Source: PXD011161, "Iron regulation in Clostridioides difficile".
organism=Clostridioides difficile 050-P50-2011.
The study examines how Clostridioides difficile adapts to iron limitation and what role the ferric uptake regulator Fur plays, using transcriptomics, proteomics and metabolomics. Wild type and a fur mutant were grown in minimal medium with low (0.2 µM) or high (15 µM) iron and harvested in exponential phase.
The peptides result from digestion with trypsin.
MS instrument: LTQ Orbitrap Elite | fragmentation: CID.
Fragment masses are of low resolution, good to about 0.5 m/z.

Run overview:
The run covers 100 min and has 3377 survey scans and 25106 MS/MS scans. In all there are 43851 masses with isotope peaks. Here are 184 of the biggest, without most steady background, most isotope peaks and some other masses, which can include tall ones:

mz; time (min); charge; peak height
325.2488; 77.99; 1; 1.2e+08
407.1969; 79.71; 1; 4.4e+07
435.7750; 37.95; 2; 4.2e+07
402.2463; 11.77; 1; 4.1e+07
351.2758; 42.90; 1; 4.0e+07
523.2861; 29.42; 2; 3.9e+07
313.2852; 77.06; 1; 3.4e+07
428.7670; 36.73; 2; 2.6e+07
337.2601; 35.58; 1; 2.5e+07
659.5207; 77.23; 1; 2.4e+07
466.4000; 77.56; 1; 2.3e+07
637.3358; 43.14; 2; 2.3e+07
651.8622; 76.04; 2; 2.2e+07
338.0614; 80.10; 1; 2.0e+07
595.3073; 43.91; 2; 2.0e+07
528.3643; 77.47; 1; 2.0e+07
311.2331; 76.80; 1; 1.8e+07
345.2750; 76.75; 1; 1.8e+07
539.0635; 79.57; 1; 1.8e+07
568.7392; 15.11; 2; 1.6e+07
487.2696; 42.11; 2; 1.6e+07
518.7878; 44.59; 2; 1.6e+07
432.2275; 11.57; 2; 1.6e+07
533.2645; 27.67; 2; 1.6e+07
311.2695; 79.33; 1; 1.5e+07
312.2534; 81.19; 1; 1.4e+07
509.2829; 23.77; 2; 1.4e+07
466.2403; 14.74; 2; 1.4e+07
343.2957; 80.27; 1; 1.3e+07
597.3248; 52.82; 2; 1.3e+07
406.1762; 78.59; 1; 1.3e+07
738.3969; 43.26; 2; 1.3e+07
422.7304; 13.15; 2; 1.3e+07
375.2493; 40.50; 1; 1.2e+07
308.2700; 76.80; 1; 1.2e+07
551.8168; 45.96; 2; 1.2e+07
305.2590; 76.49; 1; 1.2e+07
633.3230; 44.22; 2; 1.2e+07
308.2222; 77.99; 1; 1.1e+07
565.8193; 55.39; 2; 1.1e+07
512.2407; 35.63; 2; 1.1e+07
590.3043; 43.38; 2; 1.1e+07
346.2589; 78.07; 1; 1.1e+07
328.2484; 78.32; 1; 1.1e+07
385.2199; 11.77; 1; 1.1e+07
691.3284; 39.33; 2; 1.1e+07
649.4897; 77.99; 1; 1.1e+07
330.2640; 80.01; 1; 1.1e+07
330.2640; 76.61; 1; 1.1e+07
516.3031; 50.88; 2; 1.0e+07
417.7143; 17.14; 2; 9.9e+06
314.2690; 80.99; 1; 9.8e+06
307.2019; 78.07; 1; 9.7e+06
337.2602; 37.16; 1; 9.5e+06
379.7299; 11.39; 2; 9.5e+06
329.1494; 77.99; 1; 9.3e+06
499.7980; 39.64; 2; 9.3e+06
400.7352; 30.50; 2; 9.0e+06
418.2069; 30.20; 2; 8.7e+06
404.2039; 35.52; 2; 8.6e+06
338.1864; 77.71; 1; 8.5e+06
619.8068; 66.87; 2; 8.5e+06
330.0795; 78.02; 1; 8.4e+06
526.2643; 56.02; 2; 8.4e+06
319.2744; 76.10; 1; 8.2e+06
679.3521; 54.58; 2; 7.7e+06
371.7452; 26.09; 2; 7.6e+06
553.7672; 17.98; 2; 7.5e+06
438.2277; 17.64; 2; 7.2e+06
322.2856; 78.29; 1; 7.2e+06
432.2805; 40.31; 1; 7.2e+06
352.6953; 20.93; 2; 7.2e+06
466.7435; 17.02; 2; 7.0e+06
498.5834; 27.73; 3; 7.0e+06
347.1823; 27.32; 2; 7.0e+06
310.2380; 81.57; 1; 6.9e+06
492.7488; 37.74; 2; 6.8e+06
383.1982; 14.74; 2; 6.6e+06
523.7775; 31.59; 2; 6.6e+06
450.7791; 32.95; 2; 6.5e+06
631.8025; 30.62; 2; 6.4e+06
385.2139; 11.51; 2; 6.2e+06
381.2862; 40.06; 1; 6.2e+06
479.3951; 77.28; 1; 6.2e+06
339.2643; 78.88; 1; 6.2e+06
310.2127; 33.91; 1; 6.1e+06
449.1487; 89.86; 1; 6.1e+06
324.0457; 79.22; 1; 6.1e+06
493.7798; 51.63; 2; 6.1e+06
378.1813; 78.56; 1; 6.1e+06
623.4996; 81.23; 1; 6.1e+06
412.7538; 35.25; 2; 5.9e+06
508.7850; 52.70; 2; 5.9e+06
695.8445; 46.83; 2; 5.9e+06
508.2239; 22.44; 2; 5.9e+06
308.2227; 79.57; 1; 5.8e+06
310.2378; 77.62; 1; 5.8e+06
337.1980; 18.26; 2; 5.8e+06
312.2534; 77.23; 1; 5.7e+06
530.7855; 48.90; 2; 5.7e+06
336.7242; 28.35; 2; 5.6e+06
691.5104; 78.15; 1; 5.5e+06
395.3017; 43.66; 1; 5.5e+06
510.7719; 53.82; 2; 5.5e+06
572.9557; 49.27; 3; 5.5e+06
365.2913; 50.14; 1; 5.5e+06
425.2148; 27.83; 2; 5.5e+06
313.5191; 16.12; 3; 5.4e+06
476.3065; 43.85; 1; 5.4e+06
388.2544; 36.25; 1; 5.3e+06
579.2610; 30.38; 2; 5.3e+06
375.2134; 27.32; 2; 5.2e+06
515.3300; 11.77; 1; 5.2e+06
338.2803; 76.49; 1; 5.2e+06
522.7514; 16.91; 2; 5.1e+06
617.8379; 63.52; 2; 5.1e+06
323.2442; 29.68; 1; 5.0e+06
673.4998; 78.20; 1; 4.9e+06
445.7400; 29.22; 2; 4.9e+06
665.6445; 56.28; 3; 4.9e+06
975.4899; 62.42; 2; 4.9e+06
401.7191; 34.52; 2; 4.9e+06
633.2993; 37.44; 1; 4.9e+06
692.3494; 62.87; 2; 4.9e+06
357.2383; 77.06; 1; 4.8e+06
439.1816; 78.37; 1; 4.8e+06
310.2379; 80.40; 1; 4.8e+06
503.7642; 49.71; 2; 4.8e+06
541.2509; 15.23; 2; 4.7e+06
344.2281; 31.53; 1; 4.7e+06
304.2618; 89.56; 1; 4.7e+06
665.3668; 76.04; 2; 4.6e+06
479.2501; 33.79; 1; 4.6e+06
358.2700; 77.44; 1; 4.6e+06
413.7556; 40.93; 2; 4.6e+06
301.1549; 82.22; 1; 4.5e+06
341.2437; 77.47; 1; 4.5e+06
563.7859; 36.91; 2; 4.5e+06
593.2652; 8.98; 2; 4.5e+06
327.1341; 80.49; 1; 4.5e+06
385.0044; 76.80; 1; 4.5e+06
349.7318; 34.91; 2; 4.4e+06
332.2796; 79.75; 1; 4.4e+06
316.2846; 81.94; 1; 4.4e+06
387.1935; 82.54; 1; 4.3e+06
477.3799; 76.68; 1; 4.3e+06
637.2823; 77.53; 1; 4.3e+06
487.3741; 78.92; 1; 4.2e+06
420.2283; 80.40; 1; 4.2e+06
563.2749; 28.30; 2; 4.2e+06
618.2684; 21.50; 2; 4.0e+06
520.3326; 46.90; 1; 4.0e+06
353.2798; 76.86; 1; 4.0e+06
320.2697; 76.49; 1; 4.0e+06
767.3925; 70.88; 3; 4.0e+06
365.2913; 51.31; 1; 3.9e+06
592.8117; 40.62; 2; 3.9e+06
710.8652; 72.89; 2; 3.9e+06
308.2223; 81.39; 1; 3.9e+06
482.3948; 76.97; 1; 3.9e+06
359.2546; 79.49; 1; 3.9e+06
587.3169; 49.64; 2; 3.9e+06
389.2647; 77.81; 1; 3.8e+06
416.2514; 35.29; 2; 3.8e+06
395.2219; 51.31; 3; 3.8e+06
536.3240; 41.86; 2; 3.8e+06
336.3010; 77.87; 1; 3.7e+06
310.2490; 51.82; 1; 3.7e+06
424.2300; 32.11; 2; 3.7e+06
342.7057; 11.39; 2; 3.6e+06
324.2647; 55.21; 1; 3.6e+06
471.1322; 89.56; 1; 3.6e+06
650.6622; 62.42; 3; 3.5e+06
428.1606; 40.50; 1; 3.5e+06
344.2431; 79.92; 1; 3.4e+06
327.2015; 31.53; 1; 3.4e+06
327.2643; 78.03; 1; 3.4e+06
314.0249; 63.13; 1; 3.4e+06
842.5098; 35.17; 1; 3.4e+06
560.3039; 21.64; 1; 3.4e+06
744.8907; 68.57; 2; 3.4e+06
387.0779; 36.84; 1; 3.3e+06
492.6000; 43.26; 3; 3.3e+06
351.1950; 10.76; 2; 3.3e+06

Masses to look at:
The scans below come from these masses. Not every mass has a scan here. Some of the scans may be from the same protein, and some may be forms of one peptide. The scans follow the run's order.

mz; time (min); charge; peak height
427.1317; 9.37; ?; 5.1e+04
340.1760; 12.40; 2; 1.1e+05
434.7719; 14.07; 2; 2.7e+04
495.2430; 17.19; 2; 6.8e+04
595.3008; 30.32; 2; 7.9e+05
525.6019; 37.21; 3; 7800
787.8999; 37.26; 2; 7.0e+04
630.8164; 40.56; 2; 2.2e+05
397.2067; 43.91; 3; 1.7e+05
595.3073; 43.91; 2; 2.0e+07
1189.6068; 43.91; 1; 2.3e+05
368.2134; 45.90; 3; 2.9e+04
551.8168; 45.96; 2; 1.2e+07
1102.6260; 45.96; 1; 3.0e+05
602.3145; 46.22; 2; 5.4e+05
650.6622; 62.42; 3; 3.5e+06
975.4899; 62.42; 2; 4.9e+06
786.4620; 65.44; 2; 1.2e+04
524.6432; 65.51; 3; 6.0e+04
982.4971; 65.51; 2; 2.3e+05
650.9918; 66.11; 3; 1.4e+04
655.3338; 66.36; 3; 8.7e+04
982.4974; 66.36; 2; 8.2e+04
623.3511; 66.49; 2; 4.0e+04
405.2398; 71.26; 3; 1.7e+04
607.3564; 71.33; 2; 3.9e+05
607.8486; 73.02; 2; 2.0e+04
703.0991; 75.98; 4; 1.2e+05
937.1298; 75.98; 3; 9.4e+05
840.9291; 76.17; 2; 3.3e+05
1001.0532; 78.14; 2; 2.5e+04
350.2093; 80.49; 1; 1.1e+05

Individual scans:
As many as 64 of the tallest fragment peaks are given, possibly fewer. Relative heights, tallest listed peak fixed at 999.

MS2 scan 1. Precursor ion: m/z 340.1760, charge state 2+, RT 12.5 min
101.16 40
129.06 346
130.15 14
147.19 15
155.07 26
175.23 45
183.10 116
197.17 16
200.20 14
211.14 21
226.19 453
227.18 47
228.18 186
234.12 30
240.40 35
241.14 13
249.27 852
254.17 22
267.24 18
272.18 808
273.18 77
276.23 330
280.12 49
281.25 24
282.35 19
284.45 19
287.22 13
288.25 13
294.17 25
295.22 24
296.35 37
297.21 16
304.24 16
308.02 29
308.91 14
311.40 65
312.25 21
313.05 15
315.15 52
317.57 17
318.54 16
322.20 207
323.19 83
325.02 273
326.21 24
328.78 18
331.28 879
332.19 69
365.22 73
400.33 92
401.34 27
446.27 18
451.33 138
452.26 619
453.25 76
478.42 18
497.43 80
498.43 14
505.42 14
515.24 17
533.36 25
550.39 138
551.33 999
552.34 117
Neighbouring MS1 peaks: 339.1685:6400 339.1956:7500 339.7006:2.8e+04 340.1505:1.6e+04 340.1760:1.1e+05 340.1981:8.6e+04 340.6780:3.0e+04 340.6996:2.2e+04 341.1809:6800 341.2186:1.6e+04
Candidates:
  GAVSMSK (prob. 99%)
From: Magnesium-transporting ATPase, P-type 1 (mgtA, Q180M0)
Identified fragments: 101.16 a2 | 129.06 b2 | 228.18 b3 | 234.12 y2 | 276.23 y5^2 | 315.15 b4 | 331.28 precursor-18^2 | 365.22 y3 | 452.26 y4 | 453.25 y4 isotope | 551.33 y5 | 552.34 y5 isotope

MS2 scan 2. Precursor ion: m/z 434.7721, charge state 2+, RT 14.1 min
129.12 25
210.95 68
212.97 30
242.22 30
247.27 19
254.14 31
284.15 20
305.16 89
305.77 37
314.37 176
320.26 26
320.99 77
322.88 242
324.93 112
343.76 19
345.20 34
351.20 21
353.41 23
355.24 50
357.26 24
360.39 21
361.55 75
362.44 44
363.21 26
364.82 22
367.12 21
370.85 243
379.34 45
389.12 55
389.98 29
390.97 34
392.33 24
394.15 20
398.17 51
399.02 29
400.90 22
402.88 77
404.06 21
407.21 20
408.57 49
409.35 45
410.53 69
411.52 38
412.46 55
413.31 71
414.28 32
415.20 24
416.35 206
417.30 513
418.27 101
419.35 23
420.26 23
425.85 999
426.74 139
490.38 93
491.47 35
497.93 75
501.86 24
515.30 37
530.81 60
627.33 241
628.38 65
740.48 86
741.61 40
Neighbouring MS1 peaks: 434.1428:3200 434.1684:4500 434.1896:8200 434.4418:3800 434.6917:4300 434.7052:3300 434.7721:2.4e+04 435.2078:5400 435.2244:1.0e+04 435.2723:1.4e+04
Candidates:
  KLHTTLR (prob. 80%)
From: Magnesium-transporting ATPase, P-type 1 (mgtA, Q180M0), if the peptide is right
Identified fragments: 242.22 b2 | 305.16 y5-18^2 | 314.37 y5^2 | 351.20 a3 | 370.85 y6^2 | 379.34 b3 | 389.12 y3 | 425.85 precursor-18^2 | 490.38 y4 | 491.47 y4 isotope | 627.33 y5 | 628.38 y5 isotope | 740.48 y6 | 741.61 y6 isotope

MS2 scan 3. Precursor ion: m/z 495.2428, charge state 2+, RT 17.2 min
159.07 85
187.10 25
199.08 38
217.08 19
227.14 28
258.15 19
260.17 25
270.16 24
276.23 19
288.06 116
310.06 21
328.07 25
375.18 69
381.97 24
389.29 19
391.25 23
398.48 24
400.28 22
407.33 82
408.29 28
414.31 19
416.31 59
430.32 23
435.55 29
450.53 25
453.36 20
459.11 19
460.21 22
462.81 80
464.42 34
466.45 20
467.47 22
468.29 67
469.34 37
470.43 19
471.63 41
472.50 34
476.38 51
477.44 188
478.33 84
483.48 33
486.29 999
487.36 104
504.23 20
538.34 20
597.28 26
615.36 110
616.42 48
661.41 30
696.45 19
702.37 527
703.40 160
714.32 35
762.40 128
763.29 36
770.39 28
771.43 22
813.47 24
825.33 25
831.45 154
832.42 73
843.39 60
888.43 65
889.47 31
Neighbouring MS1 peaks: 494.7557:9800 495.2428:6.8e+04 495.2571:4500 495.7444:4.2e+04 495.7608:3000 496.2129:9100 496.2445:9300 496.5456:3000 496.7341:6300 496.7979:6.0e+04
Candidates:
  TGESEPIEK (prob. 99%)
From: Magnesium-transporting ATPase, P-type 1 (mgtA, Q180M0)
Identified fragments: 159.07 b2 | 260.17 a3 | 270.16 b3-18 | 276.23 y2 | 288.06 b3 | 375.18 b4 | 389.29 y3 | 407.33 y7-18^2 | 468.29 y4-18 | 504.23 b5 | 597.28 y5-18 | 615.36 y5 | 616.42 y5 isotope | 702.37 y6 | 703.40 y6 isotope | 714.32 b7 | 813.47 y7-18 | 825.33 b8-18 | 831.45 y7 | 832.42 y7 isotope | 843.39 b8 | 888.43 y8 | 889.47 y8 isotope

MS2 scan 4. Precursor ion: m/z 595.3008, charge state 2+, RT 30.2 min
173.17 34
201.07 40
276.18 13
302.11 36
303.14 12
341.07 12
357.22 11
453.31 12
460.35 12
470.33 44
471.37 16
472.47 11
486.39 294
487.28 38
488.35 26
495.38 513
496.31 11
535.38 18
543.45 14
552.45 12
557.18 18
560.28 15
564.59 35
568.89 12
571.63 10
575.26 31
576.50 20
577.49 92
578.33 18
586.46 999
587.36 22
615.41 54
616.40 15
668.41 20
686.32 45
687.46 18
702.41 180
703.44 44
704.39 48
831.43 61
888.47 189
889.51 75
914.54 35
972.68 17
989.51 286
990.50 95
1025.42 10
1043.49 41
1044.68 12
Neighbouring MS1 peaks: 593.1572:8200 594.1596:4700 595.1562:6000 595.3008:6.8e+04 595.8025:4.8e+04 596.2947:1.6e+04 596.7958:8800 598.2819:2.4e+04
Compared with scan 3, the neutral mass is about 200.12 Da heavier. The peaks in common include that scan's y2, y5, y6, y7 and y8. Moved by the same mass: scan 3's b4 to 575.26 (b6 here), b5 to 704.39 (b7 here), b7 to 914.54 (b9 here), b8 to 1043.49 (b10 here).
Candidates:
  SLTGESEPIEK (prob. 99%)
From: Magnesium-transporting ATPase, P-type 1 (mgtA, Q180M0)
Identified fragments: 173.17 a2 | 201.07 b2 | 276.18 y2 | 302.11 b3 | 470.33 b5-18 | 471.37 b5-18 isotope | 486.39 y4 | 487.28 y4 isotope | 495.38 y9^2 | 575.26 b6 | 586.46 precursor-18^2 | 615.41 y5 | 616.40 y5 isotope | 686.32 b7-18 | 687.46 b7-18 isotope | 702.41 y6 | 703.44 y6 isotope | 704.39 b7 | 831.43 y7 | 888.47 y8 | 889.51 y8 isotope | 914.54 b9 | 989.51 y9 | 990.50 y9 isotope | 1043.49 b10 | 1044.68 b10 isotope

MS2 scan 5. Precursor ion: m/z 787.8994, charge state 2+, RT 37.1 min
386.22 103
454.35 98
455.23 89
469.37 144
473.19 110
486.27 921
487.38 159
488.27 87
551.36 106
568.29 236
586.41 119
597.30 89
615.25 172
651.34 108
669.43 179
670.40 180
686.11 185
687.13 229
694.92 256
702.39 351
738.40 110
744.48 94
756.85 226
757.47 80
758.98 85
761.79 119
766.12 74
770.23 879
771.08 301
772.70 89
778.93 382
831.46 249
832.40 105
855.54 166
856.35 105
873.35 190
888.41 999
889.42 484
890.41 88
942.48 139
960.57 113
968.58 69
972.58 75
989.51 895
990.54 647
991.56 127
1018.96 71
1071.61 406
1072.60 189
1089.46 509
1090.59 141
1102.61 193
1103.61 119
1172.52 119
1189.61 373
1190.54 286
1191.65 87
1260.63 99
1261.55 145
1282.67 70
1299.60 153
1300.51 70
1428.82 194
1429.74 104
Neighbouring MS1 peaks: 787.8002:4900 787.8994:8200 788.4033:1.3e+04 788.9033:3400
Compared with scan 4, the neutral mass is about 385.20 Da heavier. The peaks in common include that scan's y4, y5, y6, y7, y8 and y9. Shifted by that mass: scan 4's b2 to 586.41 (b6 here), b6 to 960.57 (b10 here), b7 to 1089.46 (b11 here), b9 to 1299.60 (b13 here), b10 to 1428.82 (b14 here).
Candidates:
  VSQASLTGESEPIEK (prob. 99%)
From: Magnesium-transporting ATPase, P-type 1 (mgtA, Q180M0)
Identified fragments: 386.22 b4 | 473.19 b5 | 486.27 y4 | 487.38 y4 isotope | 568.29 b6-18 | 586.41 b6 | 597.30 y5-18 | 615.25 y5 | 669.43 b7-18 | 670.40 b7-17 | 694.92 y13^2 | 702.39 y6 | 738.40 y14^2 | 744.48 b8 | 778.93 precursor-18^2 | 831.46 y7 | 832.40 y7 isotope | 873.35 b9 | 888.41 y8 | 889.42 y8 isotope | 942.48 b10-18 | 960.57 b10 | 972.58 y9-17 | 989.51 y9 | 990.54 y9 isotope | 1089.46 b11 | 1090.59 b11 isotope | 1102.61 y10 | 1103.61 y10 isotope | 1189.61 y11 | 1190.54 y11 isotope | 1260.63 y12 | 1282.67 b13-17 | 1299.60 b13 | 1300.51 b13 isotope | 1428.82 b14 | 1429.74 b14 isotope

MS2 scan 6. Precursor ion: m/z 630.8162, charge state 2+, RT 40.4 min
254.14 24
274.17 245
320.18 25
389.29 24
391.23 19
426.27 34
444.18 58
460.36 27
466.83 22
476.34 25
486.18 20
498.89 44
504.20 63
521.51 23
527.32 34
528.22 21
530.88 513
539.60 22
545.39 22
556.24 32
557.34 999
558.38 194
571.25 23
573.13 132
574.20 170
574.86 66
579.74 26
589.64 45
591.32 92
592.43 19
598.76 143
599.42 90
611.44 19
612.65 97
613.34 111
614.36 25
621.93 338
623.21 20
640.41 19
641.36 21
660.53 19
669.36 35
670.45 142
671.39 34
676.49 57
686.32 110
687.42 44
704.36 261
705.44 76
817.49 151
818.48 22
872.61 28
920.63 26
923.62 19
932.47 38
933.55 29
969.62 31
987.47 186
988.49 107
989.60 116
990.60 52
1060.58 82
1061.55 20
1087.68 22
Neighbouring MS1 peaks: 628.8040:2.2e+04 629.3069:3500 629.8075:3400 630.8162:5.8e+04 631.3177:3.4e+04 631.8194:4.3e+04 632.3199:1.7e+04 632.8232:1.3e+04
Candidates:
  LSAGDM(+15.99)IPADVR (prob. 99%)
From: Magnesium-transporting ATPase, P-type 1 (mgtA, Q180M0)
Identified fragments: 254.14 b3-18 | 274.17 y2 | 389.29 y3 | 426.27 b5-18 | 444.18 b5 | 460.36 y4 | 466.83 y8^2 | 530.88 y10^2 | 557.34 y5 | 558.38 y5 isotope | 574.20 y11^2 or b6-17 | 591.32 b6 | 592.43 b6 isotope | 621.93 precursor-18^2 | 670.45 y6 | 671.39 y6 isotope | 686.32 b7-18 | 687.42 b7-18 isotope | 704.36 b7 | 705.44 b7 isotope | 817.49 y7 | 818.48 y7 isotope | 872.61 b9 | 932.47 y8 | 969.62 b10-18 | 987.47 b10 | 988.49 b10 isotope | 989.60 y9 | 990.60 y9 isotope | 1060.58 y10 | 1061.55 y10 isotope

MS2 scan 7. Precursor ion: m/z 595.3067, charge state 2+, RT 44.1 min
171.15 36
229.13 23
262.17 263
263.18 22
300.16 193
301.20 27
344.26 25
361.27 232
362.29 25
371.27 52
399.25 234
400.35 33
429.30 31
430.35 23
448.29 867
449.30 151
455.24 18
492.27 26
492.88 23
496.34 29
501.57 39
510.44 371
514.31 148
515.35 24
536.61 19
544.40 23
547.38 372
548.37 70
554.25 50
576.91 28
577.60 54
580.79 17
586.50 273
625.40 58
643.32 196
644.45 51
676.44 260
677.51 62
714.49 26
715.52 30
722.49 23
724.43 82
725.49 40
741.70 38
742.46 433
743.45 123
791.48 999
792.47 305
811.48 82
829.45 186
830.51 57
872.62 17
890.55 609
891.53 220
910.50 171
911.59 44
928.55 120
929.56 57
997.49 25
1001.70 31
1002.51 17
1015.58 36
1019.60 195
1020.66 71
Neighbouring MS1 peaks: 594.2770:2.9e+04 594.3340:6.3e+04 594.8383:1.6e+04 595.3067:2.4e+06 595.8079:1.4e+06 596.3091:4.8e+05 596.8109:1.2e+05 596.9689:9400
Candidates:
  GLEVDEVSVSR (prob. 99%)
From: Magnesium-transporting ATPase, P-type 1 (mgtA, Q180M0)
Identified fragments: 171.15 b2 | 262.17 y2 | 300.16 b3 | 344.26 y3-17 | 361.27 y3 | 362.29 y3 isotope | 371.27 a4 | 399.25 b4 | 400.35 b4 isotope | 448.29 y4 | 449.30 y4 isotope | 496.34 b5-18 | 510.44 y9^2 | 514.31 b5 | 515.35 b5 isotope | 547.38 y5 | 548.37 y5 isotope | 586.50 precursor-18^2 | 625.40 b6-18 | 643.32 b6 | 644.45 b6 isotope | 676.44 y6 | 677.51 y6 isotope | 714.49 a7 | 724.43 b7-18 | 725.49 b7-18 isotope | 742.46 b7 | 743.45 b7 isotope | 791.48 y7 | 792.47 y7 isotope | 811.48 b8-18 | 829.45 b8 | 830.51 b8 isotope | 890.55 y8 | 891.53 y8 isotope | 910.50 b9-18 | 911.59 b9-18 isotope | 928.55 b9 | 929.56 b9 isotope | 997.49 b10-18 | 1015.58 b10 | 1019.60 y9 | 1020.66 y9 isotope

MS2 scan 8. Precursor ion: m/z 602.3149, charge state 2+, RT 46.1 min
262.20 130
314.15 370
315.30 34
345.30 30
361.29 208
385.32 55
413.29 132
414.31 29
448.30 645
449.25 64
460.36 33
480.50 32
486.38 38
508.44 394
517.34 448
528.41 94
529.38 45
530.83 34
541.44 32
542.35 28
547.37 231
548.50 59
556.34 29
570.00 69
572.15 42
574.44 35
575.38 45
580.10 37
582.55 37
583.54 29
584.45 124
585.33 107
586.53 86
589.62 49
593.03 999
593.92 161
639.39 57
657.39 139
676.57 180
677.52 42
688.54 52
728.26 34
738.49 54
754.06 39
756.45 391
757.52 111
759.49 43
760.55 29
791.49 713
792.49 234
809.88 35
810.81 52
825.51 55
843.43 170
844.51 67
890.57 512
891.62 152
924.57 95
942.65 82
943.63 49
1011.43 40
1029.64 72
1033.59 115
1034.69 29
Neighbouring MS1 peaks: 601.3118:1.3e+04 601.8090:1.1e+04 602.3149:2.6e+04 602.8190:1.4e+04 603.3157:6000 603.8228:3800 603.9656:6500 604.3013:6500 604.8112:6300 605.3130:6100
Against scan 7, this peptide measures about 14.02 Da heavier. The peaks in common include scan 7's y2, y3, y4, y5, y6, y7 and y8. Moved by the same mass: scan 7's b3 to 314.15, b4 to 413.29, b5 to 528.41, b6 to 657.39, b7 to 756.45.
Candidates:
  GLE(+14.02)VDEVSVSR (prob. 90%)
From: Magnesium-transporting ATPase, P-type 1 (mgtA, Q180M0)
Identified fragments: 262.20 y2 | 314.15 b3 | 361.29 y3 | 385.32 a4 | 413.29 b4 | 414.31 b4 isotope | 448.30 y4 | 449.25 y4 isotope | 508.44 y9-18^2 | 517.34 y9^2 | 528.41 b5 | 547.37 y5 | 548.50 y5 isotope | 593.03 precursor-18^2 | 639.39 b6-18 | 657.39 b6 | 676.57 y6 | 677.52 y6 isotope | 738.49 b7-18 | 756.45 b7 | 757.52 b7 isotope | 791.49 y7 | 792.49 y7 isotope | 825.51 b8-18 | 843.43 b8 | 844.51 b8 isotope | 890.57 y8 | 891.62 y8 isotope | 924.57 b9-18 | 942.65 b9 | 943.63 b9 isotope | 1029.64 b10 | 1033.59 y9 | 1034.69 y9 isotope

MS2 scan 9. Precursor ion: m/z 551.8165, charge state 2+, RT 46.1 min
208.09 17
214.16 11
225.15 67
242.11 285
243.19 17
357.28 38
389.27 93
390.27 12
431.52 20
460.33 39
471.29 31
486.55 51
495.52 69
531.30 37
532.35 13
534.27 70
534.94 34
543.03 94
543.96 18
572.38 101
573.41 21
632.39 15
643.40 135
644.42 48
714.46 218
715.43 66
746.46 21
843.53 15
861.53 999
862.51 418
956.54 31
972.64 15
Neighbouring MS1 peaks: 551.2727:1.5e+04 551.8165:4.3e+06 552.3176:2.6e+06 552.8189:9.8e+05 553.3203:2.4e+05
Candidates:
  IQFAATNPIK (prob. 99%)
From: Magnesium-transporting ATPase, P-type 1 (mgtA, Q180M0)
Identified fragments: 214.16 a2 | 225.15 b2-17 | 242.11 b2 | 357.28 y3 | 389.27 b3 | 390.27 b3 isotope | 431.52 y8^2 | 460.33 b4 | 471.29 y4 | 495.52 y9^2 | 531.30 b5 | 532.35 b5 isotope | 543.03 precursor-18^2 | 572.38 y5 | 573.41 y5 isotope | 632.39 b6 | 643.40 y6 | 644.42 y6 isotope | 714.46 y7 | 715.43 y7 isotope | 746.46 b7 | 861.53 y8 | 862.51 y8 isotope | 956.54 b9

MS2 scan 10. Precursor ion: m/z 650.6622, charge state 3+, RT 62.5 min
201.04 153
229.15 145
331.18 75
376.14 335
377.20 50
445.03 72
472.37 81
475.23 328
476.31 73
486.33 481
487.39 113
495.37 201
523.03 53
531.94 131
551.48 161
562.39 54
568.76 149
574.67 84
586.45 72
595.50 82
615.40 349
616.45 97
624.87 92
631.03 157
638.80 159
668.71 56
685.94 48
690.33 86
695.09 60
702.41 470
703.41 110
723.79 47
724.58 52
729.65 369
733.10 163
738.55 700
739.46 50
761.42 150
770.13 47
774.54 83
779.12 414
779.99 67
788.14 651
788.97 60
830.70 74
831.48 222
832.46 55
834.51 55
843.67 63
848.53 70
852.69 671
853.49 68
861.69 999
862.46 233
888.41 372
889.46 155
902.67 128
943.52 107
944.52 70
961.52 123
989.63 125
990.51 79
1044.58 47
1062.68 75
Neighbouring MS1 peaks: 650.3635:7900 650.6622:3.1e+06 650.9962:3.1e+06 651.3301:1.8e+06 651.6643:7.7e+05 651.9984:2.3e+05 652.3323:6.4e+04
Compared with scan 5, the neutral mass is about 375.18 Da heavier. Shared peaks include scan 5's y4, y5, y6, y7, y8, y9, y13^2 and y14^2. Shifted by that mass: that scan's b4 to 761.42 (b7 here), b5 to 848.53 (b8 here), b6 to 961.52 (b9 here).
Candidates:
  DLFVSQASLTGESEPIEK (prob. 99%)
From: Magnesium-transporting ATPase, P-type 1 (mgtA, Q180M0)
Identified fragments: 229.15 b2 | 376.14 b3 | 377.20 b3 isotope | 472.37 b9-18^2 | 475.23 b4 | 476.31 b4 isotope | 486.33 y4 | 487.39 y4 isotope | 495.37 y9^2 | 531.94 b10^2 | 551.48 b11-18^2 | 562.39 b5 | 586.45 y11-18^2 | 595.50 y11^2 | 615.40 y5 | 616.45 y5 isotope | 624.87 b12^2 | 631.03 y12^2 | 685.94 y13-18^2 | 690.33 b6 | 695.09 y13^2 | 702.41 y6 | 703.41 y6 isotope | 733.10 b14^2 | 738.55 y14^2 | 761.42 b7 | 779.12 y15-18^2 | 788.14 y15^2 | 831.48 y7 | 832.46 y7 isotope | 848.53 b8 | 861.69 y16^2 | 888.41 y8 | 889.46 y8 isotope | 902.67 b17^2 | 943.52 b9-18 | 961.52 b9 | 989.63 y9 | 990.51 y9 isotope | 1044.58 b10-18 | 1062.68 b10

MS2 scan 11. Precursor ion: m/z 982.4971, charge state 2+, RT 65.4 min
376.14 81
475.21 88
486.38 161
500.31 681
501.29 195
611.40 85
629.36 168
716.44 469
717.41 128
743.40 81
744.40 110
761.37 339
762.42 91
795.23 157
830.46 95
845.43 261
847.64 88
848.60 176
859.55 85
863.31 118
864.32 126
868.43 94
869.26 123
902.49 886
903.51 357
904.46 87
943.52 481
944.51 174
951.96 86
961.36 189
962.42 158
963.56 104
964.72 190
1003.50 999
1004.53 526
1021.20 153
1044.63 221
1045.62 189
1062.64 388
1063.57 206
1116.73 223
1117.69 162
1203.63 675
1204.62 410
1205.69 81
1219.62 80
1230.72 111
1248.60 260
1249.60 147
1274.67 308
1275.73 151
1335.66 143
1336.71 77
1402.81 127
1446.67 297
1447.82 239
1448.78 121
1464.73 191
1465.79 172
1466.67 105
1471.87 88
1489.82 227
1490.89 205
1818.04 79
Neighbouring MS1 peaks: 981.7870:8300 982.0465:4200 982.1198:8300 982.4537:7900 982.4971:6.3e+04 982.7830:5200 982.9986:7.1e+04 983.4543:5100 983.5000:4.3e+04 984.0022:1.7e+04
Relative to scan 10, this peptide measures about 14.01 Da heavier. Shared peaks include that scan's b3, b4, b7 and b10. Shifted by that mass: scan 10's y4 to 500.31, y5 to 629.36, y6 to 716.44, y7 to 845.43, y8 to 902.49.
Candidates:
  DLFVSQASLTGESEPIE(+14.02)K (prob. 85%)
From: Magnesium-transporting ATPase, P-type 1 (mgtA, Q180M0)
Identified fragments: 376.14 b3 | 475.21 b4 | 500.31 y4 | 501.29 y4 isotope | 611.40 y5-18 | 629.36 y5 | 716.44 y6 | 717.41 y6 isotope | 743.40 b7-18 | 744.40 b7-17 | 761.37 b7 | 762.42 b7 isotope | 830.46 b8-18 | 845.43 y7 | 868.43 y16^2 | 902.49 y8 | 903.51 y8 isotope | 943.52 b9-18 | 1003.50 y9 | 1004.53 y9 isotope | 1044.63 b10-18 | 1062.64 b10 | 1063.57 b10 isotope | 1116.73 y10 | 1117.69 y10 isotope | 1203.63 y11 | 1204.62 y11 isotope | 1230.72 b12-18 | 1248.60 b12 | 1249.60 b12 isotope | 1274.67 y12 | 1275.73 y12 isotope | 1335.66 b13 | 1336.71 b13 isotope | 1402.81 y13 | 1446.67 b14-18 | 1447.82 b14-18 isotope | 1464.73 b14 | 1465.79 b14 isotope | 1489.82 y14 | 1490.89 y14 isotope | 1818.04 b17

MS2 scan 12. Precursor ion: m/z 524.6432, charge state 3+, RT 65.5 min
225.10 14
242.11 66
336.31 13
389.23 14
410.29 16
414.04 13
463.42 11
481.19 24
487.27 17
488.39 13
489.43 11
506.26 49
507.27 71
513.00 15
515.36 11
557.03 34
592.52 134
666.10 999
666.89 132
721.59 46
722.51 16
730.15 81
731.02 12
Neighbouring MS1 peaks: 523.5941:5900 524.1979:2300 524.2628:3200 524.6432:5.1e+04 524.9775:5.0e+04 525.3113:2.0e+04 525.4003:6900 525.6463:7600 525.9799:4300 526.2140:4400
Candidates:
  IQFAATNPIKEVLK (prob. 90%)
From: Magnesium-transporting ATPase, P-type 1 (mgtA, Q180M0)
Identified fragments: 557.03 y10^2 | 592.52 y11^2 | 666.10 y12^2 | 730.15 y13^2

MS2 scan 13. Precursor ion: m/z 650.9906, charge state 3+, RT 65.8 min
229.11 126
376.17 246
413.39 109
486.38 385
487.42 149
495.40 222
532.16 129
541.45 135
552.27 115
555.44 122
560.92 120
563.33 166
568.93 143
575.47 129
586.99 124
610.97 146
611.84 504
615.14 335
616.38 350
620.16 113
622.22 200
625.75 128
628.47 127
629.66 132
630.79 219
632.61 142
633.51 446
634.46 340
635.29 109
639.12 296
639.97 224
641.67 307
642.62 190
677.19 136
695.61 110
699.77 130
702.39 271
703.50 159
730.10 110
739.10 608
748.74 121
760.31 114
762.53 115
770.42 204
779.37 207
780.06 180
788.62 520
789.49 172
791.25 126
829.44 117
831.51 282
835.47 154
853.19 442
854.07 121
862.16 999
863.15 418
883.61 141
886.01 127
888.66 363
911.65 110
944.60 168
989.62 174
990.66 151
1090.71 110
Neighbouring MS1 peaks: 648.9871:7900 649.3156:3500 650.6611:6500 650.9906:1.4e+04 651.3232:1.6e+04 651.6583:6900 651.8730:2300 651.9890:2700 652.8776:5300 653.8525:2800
Against scan 10, the neutral mass is about 0.99 Da heavier. Recurring here: that scan's y6, y7, y8, y9, y9^2, y12^2, y15^2 and y16^2.
Candidates:
  DLFVSQ(+0.98)ASLTGESEPIEK (prob. 95%)
From: Magnesium-transporting ATPase, P-type 1 (mgtA, Q180M0)
Identified fragments: 229.11 b2 | 376.17 b3 | 486.38 y4 | 487.42 y4 isotope | 495.40 y9^2 | 560.92 b11^2 | 615.14 y5 | 616.38 b12-18^2 | 625.75 b12^2 | 630.79 y12^2 | 695.61 y13^2 | 702.39 y6 | 703.50 y6 isotope | 739.10 y14^2 | 762.53 b7 | 788.62 y15^2 | 831.51 y7 | 862.16 y16^2 | 888.66 y8 | 989.62 y9

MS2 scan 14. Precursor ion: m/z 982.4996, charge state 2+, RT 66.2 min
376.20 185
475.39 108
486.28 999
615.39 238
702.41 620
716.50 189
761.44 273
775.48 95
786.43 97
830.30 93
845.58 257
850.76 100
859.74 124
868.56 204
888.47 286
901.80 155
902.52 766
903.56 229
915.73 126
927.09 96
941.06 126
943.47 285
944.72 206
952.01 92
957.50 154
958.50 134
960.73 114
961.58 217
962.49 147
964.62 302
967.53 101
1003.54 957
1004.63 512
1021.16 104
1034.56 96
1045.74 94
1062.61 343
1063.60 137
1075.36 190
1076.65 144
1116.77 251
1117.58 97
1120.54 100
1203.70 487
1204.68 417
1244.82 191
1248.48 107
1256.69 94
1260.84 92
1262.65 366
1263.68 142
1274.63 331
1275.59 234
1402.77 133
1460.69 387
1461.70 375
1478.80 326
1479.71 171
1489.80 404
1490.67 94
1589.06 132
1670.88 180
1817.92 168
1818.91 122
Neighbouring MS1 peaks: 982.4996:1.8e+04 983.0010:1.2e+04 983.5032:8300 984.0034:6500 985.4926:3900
Same precursor as scan 11. A modification may sit on another residue here, which would move the fragments between the two sites. The peaks in common include that scan's y8, y9, y10, y11, y12, y13, y14 and y16^2.
Candidates:
  DLFVSQASLTGE(+14.02)SEPIEK (prob. 85%)
From: Magnesium-transporting ATPase, P-type 1 (mgtA, Q180M0)
Identified fragments: 376.20 b3 | 475.39 b4 | 486.28 y4 | 615.39 y5 | 702.41 y6 | 761.44 b7 | 845.58 y7 | 868.56 y16^2 | 902.52 y8 | 903.56 y8 isotope | 943.47 b9-18 | 961.58 b9 | 962.49 b9 isotope | 1003.54 y9 | 1004.63 y9 isotope | 1062.61 b10 | 1063.60 b10 isotope | 1116.77 y10 | 1117.58 y10 isotope | 1203.70 y11 | 1204.68 y11 isotope | 1256.69 y12-18 | 1262.65 b12 | 1263.68 b12 isotope | 1274.63 y12 | 1275.59 y12 isotope | 1402.77 y13 | 1460.69 b14-18 | 1461.70 b14-18 isotope | 1478.80 b14 | 1479.71 b14 isotope | 1489.80 y14 | 1490.67 y14 isotope | 1670.88 b16-18 | 1817.92 b17 | 1818.91 b17 isotope

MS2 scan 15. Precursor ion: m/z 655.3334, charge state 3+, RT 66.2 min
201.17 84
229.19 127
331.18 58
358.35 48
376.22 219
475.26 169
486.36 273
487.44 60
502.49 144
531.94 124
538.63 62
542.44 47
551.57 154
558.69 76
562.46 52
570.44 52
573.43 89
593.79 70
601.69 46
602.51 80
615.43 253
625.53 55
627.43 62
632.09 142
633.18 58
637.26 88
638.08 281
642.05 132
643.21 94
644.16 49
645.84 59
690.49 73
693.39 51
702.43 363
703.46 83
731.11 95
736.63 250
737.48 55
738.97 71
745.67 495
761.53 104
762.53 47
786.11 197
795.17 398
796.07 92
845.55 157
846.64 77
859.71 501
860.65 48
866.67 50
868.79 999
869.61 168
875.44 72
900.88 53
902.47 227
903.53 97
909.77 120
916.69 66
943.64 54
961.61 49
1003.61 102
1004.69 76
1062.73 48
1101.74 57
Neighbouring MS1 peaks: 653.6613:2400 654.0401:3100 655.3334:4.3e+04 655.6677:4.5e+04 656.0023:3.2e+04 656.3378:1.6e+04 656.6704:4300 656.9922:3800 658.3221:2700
Same neutral mass as scan 11, in a different charge state. A modification may sit on another residue here, which would move the fragments between the two sites. Recurring here: scan 11's b3, b4, b7, b10, y7, y8, y9 and y16^2.
Candidates:
  DLFVSQASLTGE(+14.02)SEPIEK (prob. 90%)
From: Magnesium-transporting ATPase, P-type 1 (mgtA, Q180M0)
Identified fragments: 201.17 a2 | 229.19 b2 | 376.22 b3 | 475.26 b4 | 486.36 y4 | 487.44 y4 isotope | 502.49 y9^2 | 531.94 b10^2 | 551.57 b11-18^2 | 562.46 b5 | 602.51 y11^2 | 615.43 y5 | 632.09 b12^2 | 638.08 y12^2 | 690.49 b6 | 702.43 y6 | 703.46 y6 isotope | 731.11 b14-18^2 | 736.63 y14-18^2 | 745.67 y14^2 | 761.53 b7 | 762.53 b7 isotope | 786.11 y15-18^2 | 795.17 y15^2 | 845.55 y7 | 846.64 y7 isotope | 859.71 y16-18^2 | 868.79 y16^2 | 902.47 y8 | 903.53 y8 isotope | 909.77 b17^2 | 943.64 b9-18 | 961.61 b9 | 1003.61 y9 | 1004.69 y9 isotope | 1062.73 b10

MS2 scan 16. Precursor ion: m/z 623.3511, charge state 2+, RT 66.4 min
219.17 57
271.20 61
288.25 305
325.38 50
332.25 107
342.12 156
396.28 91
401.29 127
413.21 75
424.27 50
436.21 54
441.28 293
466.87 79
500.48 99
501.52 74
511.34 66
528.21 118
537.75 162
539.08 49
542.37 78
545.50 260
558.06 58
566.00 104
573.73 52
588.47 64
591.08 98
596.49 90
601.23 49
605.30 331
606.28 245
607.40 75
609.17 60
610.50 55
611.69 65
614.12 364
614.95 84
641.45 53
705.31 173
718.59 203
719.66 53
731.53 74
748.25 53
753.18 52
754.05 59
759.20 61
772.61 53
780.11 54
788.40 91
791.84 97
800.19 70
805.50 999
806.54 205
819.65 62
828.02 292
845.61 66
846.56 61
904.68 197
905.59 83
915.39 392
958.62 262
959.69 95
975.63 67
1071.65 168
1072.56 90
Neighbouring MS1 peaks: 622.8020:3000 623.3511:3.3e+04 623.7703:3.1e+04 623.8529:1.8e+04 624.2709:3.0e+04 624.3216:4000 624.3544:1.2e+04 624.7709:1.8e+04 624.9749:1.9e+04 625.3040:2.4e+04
Candidates:
  GVNAVSW(+31.99)VLIR (prob. 90%)
From: Magnesium-transporting ATPase, P-type 1 (mgtA, Q180M0)
Identified fragments: 288.25 y2 | 325.38 b4-17 | 342.12 b4 | 401.29 y3 | 424.27 b5-17 | 441.28 b5 | 500.48 y4 | 511.34 b6-17 | 528.21 b6 | 545.50 y9^2 | 614.12 precursor-18^2 | 718.59 y5 | 719.66 y5 isotope | 788.40 y6-17 | 805.50 y6 | 806.54 y6 isotope | 845.61 b8 | 904.68 y7 | 905.59 y7 isotope | 958.62 b9 | 959.69 b9 isotope | 975.63 y8 | 1071.65 b10 | 1072.56 b10 isotope

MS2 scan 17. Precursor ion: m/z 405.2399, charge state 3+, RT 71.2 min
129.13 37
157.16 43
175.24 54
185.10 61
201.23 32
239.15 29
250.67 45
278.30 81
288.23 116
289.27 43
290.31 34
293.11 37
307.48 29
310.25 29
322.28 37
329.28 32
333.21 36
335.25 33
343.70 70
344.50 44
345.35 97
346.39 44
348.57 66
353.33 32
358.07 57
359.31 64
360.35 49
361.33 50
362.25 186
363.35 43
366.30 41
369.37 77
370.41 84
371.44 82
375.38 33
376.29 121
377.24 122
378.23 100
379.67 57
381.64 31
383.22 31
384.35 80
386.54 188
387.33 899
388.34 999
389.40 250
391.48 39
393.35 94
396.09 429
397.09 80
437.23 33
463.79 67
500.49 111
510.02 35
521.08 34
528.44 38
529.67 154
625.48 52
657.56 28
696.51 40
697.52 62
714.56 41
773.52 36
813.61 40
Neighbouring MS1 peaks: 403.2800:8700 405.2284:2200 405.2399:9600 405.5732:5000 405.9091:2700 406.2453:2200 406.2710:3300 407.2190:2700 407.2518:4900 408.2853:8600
Against scan 16, the neutral mass is about 31.99 Da lighter. Recurring here: that scan's y2 and y4. Shifted by that mass, divided by the ion's charge: that scan's y6 to 773.52, y9^2 to 529.67.
Candidates:
  GVNAVSWVLIR (prob. 99%)
From: Magnesium-transporting ATPase, P-type 1 (mgtA, Q180M0)
Identified fragments: 129.13 a2 | 175.24 y1 | 288.23 y2 | 387.33 y6^2 | 500.49 y4 | 529.67 y9^2 | 773.52 y6

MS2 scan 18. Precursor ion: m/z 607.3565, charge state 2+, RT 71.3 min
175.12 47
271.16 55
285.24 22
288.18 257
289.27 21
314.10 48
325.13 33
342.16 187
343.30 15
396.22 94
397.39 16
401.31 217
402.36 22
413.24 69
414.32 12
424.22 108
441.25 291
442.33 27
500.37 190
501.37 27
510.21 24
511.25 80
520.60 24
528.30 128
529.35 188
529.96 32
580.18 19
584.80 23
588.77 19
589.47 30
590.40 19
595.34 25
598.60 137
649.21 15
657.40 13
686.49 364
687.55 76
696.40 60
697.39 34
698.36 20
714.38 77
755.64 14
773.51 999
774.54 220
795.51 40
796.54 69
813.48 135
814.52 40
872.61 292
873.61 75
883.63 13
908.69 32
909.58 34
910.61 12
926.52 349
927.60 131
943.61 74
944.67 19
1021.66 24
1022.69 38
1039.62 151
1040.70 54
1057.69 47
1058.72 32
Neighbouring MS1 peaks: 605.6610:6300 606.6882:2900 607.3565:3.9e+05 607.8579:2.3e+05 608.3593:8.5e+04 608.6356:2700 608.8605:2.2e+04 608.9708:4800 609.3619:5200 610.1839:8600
Same neutral mass as scan 17, in a different charge state and at about the same time. Recurring here: scan 17's y1, y2, y4, y6 and y9^2.
Candidates:
  GVNAVSWVLIR (prob. 99%)
From: Magnesium-transporting ATPase, P-type 1 (mgtA, Q180M0)
Identified fragments: 175.12 y1 | 288.18 y2 | 314.10 a4 | 325.13 b4-17 | 342.16 b4 | 401.31 y3 | 402.36 y3 isotope | 413.24 a5 | 424.22 b5-17 | 441.25 b5 | 442.33 b5 isotope | 500.37 y4 | 501.37 y4 isotope | 510.21 b6-18 | 511.25 b6-17 | 528.30 b6 | 529.35 y9^2 | 598.60 precursor-18^2 | 686.49 y5 | 687.55 y5 isotope | 696.40 b7-18 | 714.38 b7 | 773.51 y6 | 774.54 y6 isotope | 795.51 b8-18 | 796.54 b8-17 | 813.48 b8 | 814.52 b8 isotope | 872.61 y7 | 873.61 y7 isotope | 909.58 b9-17 | 910.61 b9-17 isotope | 926.52 b9 | 927.60 b9 isotope | 943.61 y8 | 944.67 y8 isotope | 1021.66 b10-18 | 1022.69 b10-17 | 1039.62 b10 | 1057.69 y9 | 1058.72 y9 isotope

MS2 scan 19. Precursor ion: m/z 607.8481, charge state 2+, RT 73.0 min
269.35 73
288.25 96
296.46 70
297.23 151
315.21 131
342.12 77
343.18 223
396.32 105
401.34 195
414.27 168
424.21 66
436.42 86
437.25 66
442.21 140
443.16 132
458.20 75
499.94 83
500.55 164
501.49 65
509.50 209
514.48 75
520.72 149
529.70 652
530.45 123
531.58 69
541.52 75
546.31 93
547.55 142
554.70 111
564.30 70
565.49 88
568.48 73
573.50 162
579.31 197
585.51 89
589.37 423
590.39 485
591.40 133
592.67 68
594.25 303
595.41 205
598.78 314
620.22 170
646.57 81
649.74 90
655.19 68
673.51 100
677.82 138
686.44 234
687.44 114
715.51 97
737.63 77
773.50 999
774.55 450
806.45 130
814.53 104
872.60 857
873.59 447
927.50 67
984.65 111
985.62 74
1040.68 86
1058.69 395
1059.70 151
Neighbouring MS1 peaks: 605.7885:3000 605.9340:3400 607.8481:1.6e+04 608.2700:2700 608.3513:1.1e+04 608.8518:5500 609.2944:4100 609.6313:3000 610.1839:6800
Compared with scan 18, the neutral mass is about 0.98 Da heavier. The peaks in common include scan 18's y2, y3, y4, y5, y6, y7 and y9^2.
Candidates:
  GVN(+0.98)AVSWVLIR (prob. 95%)
From: Magnesium-transporting ATPase, P-type 1 (mgtA, Q180M0)
Identified fragments: 288.25 y2 | 315.21 a4 | 343.18 b4 | 401.34 y3 | 414.27 a5 | 424.21 b5-18 | 442.21 b5 | 500.55 y4 | 501.49 y4 isotope | 529.70 y9^2 | 598.78 precursor-18^2 | 686.44 y5 | 687.44 y5 isotope | 715.51 b7 | 773.50 y6 | 774.55 y6 isotope | 814.53 b8 | 872.60 y7 | 873.59 y7 isotope | 927.50 b9 | 1040.68 b10 or y9-18 | 1058.69 y9 | 1059.70 y9 isotope

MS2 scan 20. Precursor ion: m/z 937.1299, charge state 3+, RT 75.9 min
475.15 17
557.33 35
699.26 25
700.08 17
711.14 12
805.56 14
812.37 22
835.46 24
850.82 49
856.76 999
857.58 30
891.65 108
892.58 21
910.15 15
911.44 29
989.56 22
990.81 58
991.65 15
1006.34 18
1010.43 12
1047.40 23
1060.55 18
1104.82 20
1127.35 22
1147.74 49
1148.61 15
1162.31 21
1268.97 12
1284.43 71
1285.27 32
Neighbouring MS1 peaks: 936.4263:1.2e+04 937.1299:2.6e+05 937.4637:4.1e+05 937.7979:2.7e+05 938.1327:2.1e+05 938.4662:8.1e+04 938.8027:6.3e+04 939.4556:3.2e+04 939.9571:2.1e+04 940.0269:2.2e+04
Candidates:
  EIPM(+15.99)DDLVVGDIVHLSAGDM(+15.99)IPADVR (prob. 50%)
  ELPM(+15.99)DDLVVGDIVHLSAGDM(+15.99)IPADVR (prob. 50%)
From: Magnesium-transporting ATPase, P-type 1 (mgtA, Q180M0)
Identified fragments (top candidate): 557.33 y5 | 812.37 b7-18 | 856.76 y24^3 | 891.65 y17^2 | 989.56 y9 | 990.81 y19^2 | 1047.40 y20^2 | 1104.82 y21^2 | 1127.35 b21^2 | 1147.74 y11 | 1148.61 y11 isotope | 1162.31 y22^2 | 1284.43 y24^2

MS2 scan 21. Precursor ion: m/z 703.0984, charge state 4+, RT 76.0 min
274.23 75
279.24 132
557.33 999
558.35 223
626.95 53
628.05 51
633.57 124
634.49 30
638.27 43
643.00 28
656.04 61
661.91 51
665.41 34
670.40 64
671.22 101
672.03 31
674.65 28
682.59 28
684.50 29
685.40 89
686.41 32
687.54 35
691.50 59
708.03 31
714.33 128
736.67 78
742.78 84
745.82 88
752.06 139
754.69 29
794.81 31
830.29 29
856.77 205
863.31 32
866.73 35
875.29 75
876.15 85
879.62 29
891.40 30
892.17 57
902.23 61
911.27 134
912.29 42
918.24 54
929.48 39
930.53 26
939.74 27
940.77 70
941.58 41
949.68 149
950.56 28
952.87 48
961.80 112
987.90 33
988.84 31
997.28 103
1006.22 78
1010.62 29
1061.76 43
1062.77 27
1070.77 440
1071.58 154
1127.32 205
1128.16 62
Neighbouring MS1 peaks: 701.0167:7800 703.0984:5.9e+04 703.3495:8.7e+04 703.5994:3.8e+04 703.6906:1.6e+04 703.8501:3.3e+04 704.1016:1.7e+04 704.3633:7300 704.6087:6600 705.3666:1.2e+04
Candidates:
  EIPM(+15.99)DDLVVGDIVHLSAGDM(+15.99)IPADVR (prob. 50%)
  ELPM(+15.99)DDLVVGDIVHLSAGDM(+15.99)IPADVR (prob. 50%)
From: Magnesium-transporting ATPase, P-type 1 (mgtA, Q180M0)
Identified fragments (top candidate): 274.23 y2 | 279.24 y5^2 | 557.33 y5 | 558.35 y5 isotope | 670.40 y6 | 830.29 b7 | 856.77 y24^3 | 911.27 b17^2 | 929.48 b8 | 930.53 b8 isotope | 939.74 b18^2 | 997.28 b19^2 | 1070.77 b20^2 | 1127.32 b21^2

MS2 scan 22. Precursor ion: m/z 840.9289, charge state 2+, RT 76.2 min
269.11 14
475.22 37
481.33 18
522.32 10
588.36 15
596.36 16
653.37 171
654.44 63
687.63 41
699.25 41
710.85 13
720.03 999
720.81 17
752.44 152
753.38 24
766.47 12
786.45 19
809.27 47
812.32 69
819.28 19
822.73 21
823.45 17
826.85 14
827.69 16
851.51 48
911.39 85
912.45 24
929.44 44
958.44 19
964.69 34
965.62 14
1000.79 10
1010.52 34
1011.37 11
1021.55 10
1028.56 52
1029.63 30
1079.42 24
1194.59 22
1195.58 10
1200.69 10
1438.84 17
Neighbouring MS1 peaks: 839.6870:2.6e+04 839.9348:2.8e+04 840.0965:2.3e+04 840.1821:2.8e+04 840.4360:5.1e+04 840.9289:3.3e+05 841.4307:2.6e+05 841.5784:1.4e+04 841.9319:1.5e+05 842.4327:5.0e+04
Candidates:
  EIPM(+15.99)DDLVVGDIVHL (prob. 50%)
  ELPM(+15.99)DDLVVGDIVHL (prob. 50%)
From: Magnesium-transporting ATPase, P-type 1 (mgtA, Q180M0)
Identified fragments (top candidate): 481.33 y4 | 596.36 y5 | 653.37 y6 | 654.44 y6 isotope | 699.25 b6-18 | 720.03 y13^2 | 752.44 y7 | 753.38 y7 isotope | 812.32 b7-18 | 851.51 y8 | 911.39 b8-18 | 929.44 b8 | 964.69 y9 | 965.62 y9 isotope | 1010.52 b9-18 | 1011.37 b9-18 isotope | 1028.56 b9 | 1029.63 b9 isotope | 1194.59 y11 | 1195.58 y11 isotope

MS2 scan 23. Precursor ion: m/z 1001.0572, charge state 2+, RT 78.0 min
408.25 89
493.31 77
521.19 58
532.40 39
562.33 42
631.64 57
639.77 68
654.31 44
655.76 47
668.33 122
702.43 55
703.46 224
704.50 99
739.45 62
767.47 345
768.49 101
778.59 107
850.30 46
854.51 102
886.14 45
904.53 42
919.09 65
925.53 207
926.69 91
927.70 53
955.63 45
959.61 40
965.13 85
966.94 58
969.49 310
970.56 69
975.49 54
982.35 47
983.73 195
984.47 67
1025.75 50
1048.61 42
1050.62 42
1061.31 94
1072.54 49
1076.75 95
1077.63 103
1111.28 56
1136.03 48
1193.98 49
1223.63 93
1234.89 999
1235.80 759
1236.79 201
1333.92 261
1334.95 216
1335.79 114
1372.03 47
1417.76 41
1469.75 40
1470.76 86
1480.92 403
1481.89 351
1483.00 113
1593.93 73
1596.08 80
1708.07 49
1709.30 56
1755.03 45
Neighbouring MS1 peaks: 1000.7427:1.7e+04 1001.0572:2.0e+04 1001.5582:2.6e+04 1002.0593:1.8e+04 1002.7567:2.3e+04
Candidates:
  FM(+15.99)LIM(+15.99)VPLVFFVNGITK (prob. 90%)
From: Magnesium-transporting ATPase, P-type 1 (mgtA, Q180M0)
Identified fragments: 408.25 b3 | 493.31 a4 | 521.19 b4 | 532.40 y5 | 631.64 y6 | 668.33 b5 | 739.45 a6 | 767.47 b6 | 768.49 b6 isotope | 778.59 y7 | 925.53 y8 | 926.69 y8 isotope | 959.61 b8-18 | 1048.61 a9 | 1076.75 b9 | 1223.63 b10 | 1234.89 y11 | 1235.80 y11 isotope | 1333.92 y12 | 1334.95 y12 isotope | 1469.75 b12 | 1480.92 y13 | 1481.89 y13 isotope | 1593.93 y14

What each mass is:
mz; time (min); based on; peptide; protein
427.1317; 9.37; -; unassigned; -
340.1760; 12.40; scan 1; GAVSMSK; mgtA
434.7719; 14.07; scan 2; KLHTTLR (uncertain); mgtA, if the peptide is right
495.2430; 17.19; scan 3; TGESEPIEK; mgtA
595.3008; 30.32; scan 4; SLTGESEPIEK; mgtA
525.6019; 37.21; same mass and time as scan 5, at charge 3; VSQASLTGESEPIEK; mgtA
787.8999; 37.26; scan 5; VSQASLTGESEPIEK; mgtA
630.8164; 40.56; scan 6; LSAGDM(+15.99)IPADVR; mgtA
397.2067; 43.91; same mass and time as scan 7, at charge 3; GLEVDEVSVSR; mgtA
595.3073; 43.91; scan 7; GLEVDEVSVSR; mgtA
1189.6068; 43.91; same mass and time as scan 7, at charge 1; GLEVDEVSVSR; mgtA
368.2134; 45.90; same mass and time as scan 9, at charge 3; IQFAATNPIK; mgtA
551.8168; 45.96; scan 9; IQFAATNPIK; mgtA
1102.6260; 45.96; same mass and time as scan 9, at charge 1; IQFAATNPIK; mgtA
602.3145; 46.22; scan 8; GLE(+14.02)VDEVSVSR; mgtA
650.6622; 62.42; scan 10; DLFVSQASLTGESEPIEK; mgtA
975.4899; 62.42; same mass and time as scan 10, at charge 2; DLFVSQASLTGESEPIEK; mgtA
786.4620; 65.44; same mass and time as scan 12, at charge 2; IQFAATNPIKEVLK; mgtA
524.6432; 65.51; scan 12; IQFAATNPIKEVLK; mgtA
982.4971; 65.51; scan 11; DLFVSQASLTGESEPIE(+14.02)K; mgtA
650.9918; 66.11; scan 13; DLFVSQ(+0.98)ASLTGESEPIEK; mgtA
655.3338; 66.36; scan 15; DLFVSQASLTGE(+14.02)SEPIEK; mgtA
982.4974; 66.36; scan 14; DLFVSQASLTGE(+14.02)SEPIEK; mgtA
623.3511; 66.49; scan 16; GVNAVSW(+31.99)VLIR; mgtA
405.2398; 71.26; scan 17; GVNAVSWVLIR; mgtA
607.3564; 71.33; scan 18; GVNAVSWVLIR; mgtA
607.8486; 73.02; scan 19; GVN(+0.98)AVSWVLIR; mgtA
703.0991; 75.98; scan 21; EIPM(+15.99)DDLVVGDIVHLSAGDM(+15.99)IPADVR (I or L uncertain); mgtA
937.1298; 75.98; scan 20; EIPM(+15.99)DDLVVGDIVHLSAGDM(+15.99)IPADVR (I or L uncertain); mgtA
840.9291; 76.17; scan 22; EIPM(+15.99)DDLVVGDIVHL (I or L uncertain); mgtA
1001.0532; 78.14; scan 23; FM(+15.99)LIM(+15.99)VPLVFFVNGITK; mgtA
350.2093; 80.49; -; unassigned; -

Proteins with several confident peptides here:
- Scans 1, 3, 4, 5, 6, 7, 8, 9, 10, 11, 12, 13, 14, 15, 16, 17, 18, 19, 20, 21, 22 and 23: 13 peptides of Magnesium-transporting ATPase, P-type 1 (mgtA, Q180M0). These scans cover residues 27-40, 48-58, 169-194, 200-217, 278-305 and 338-344 of its 921 residues. Scan 2 may belong here too.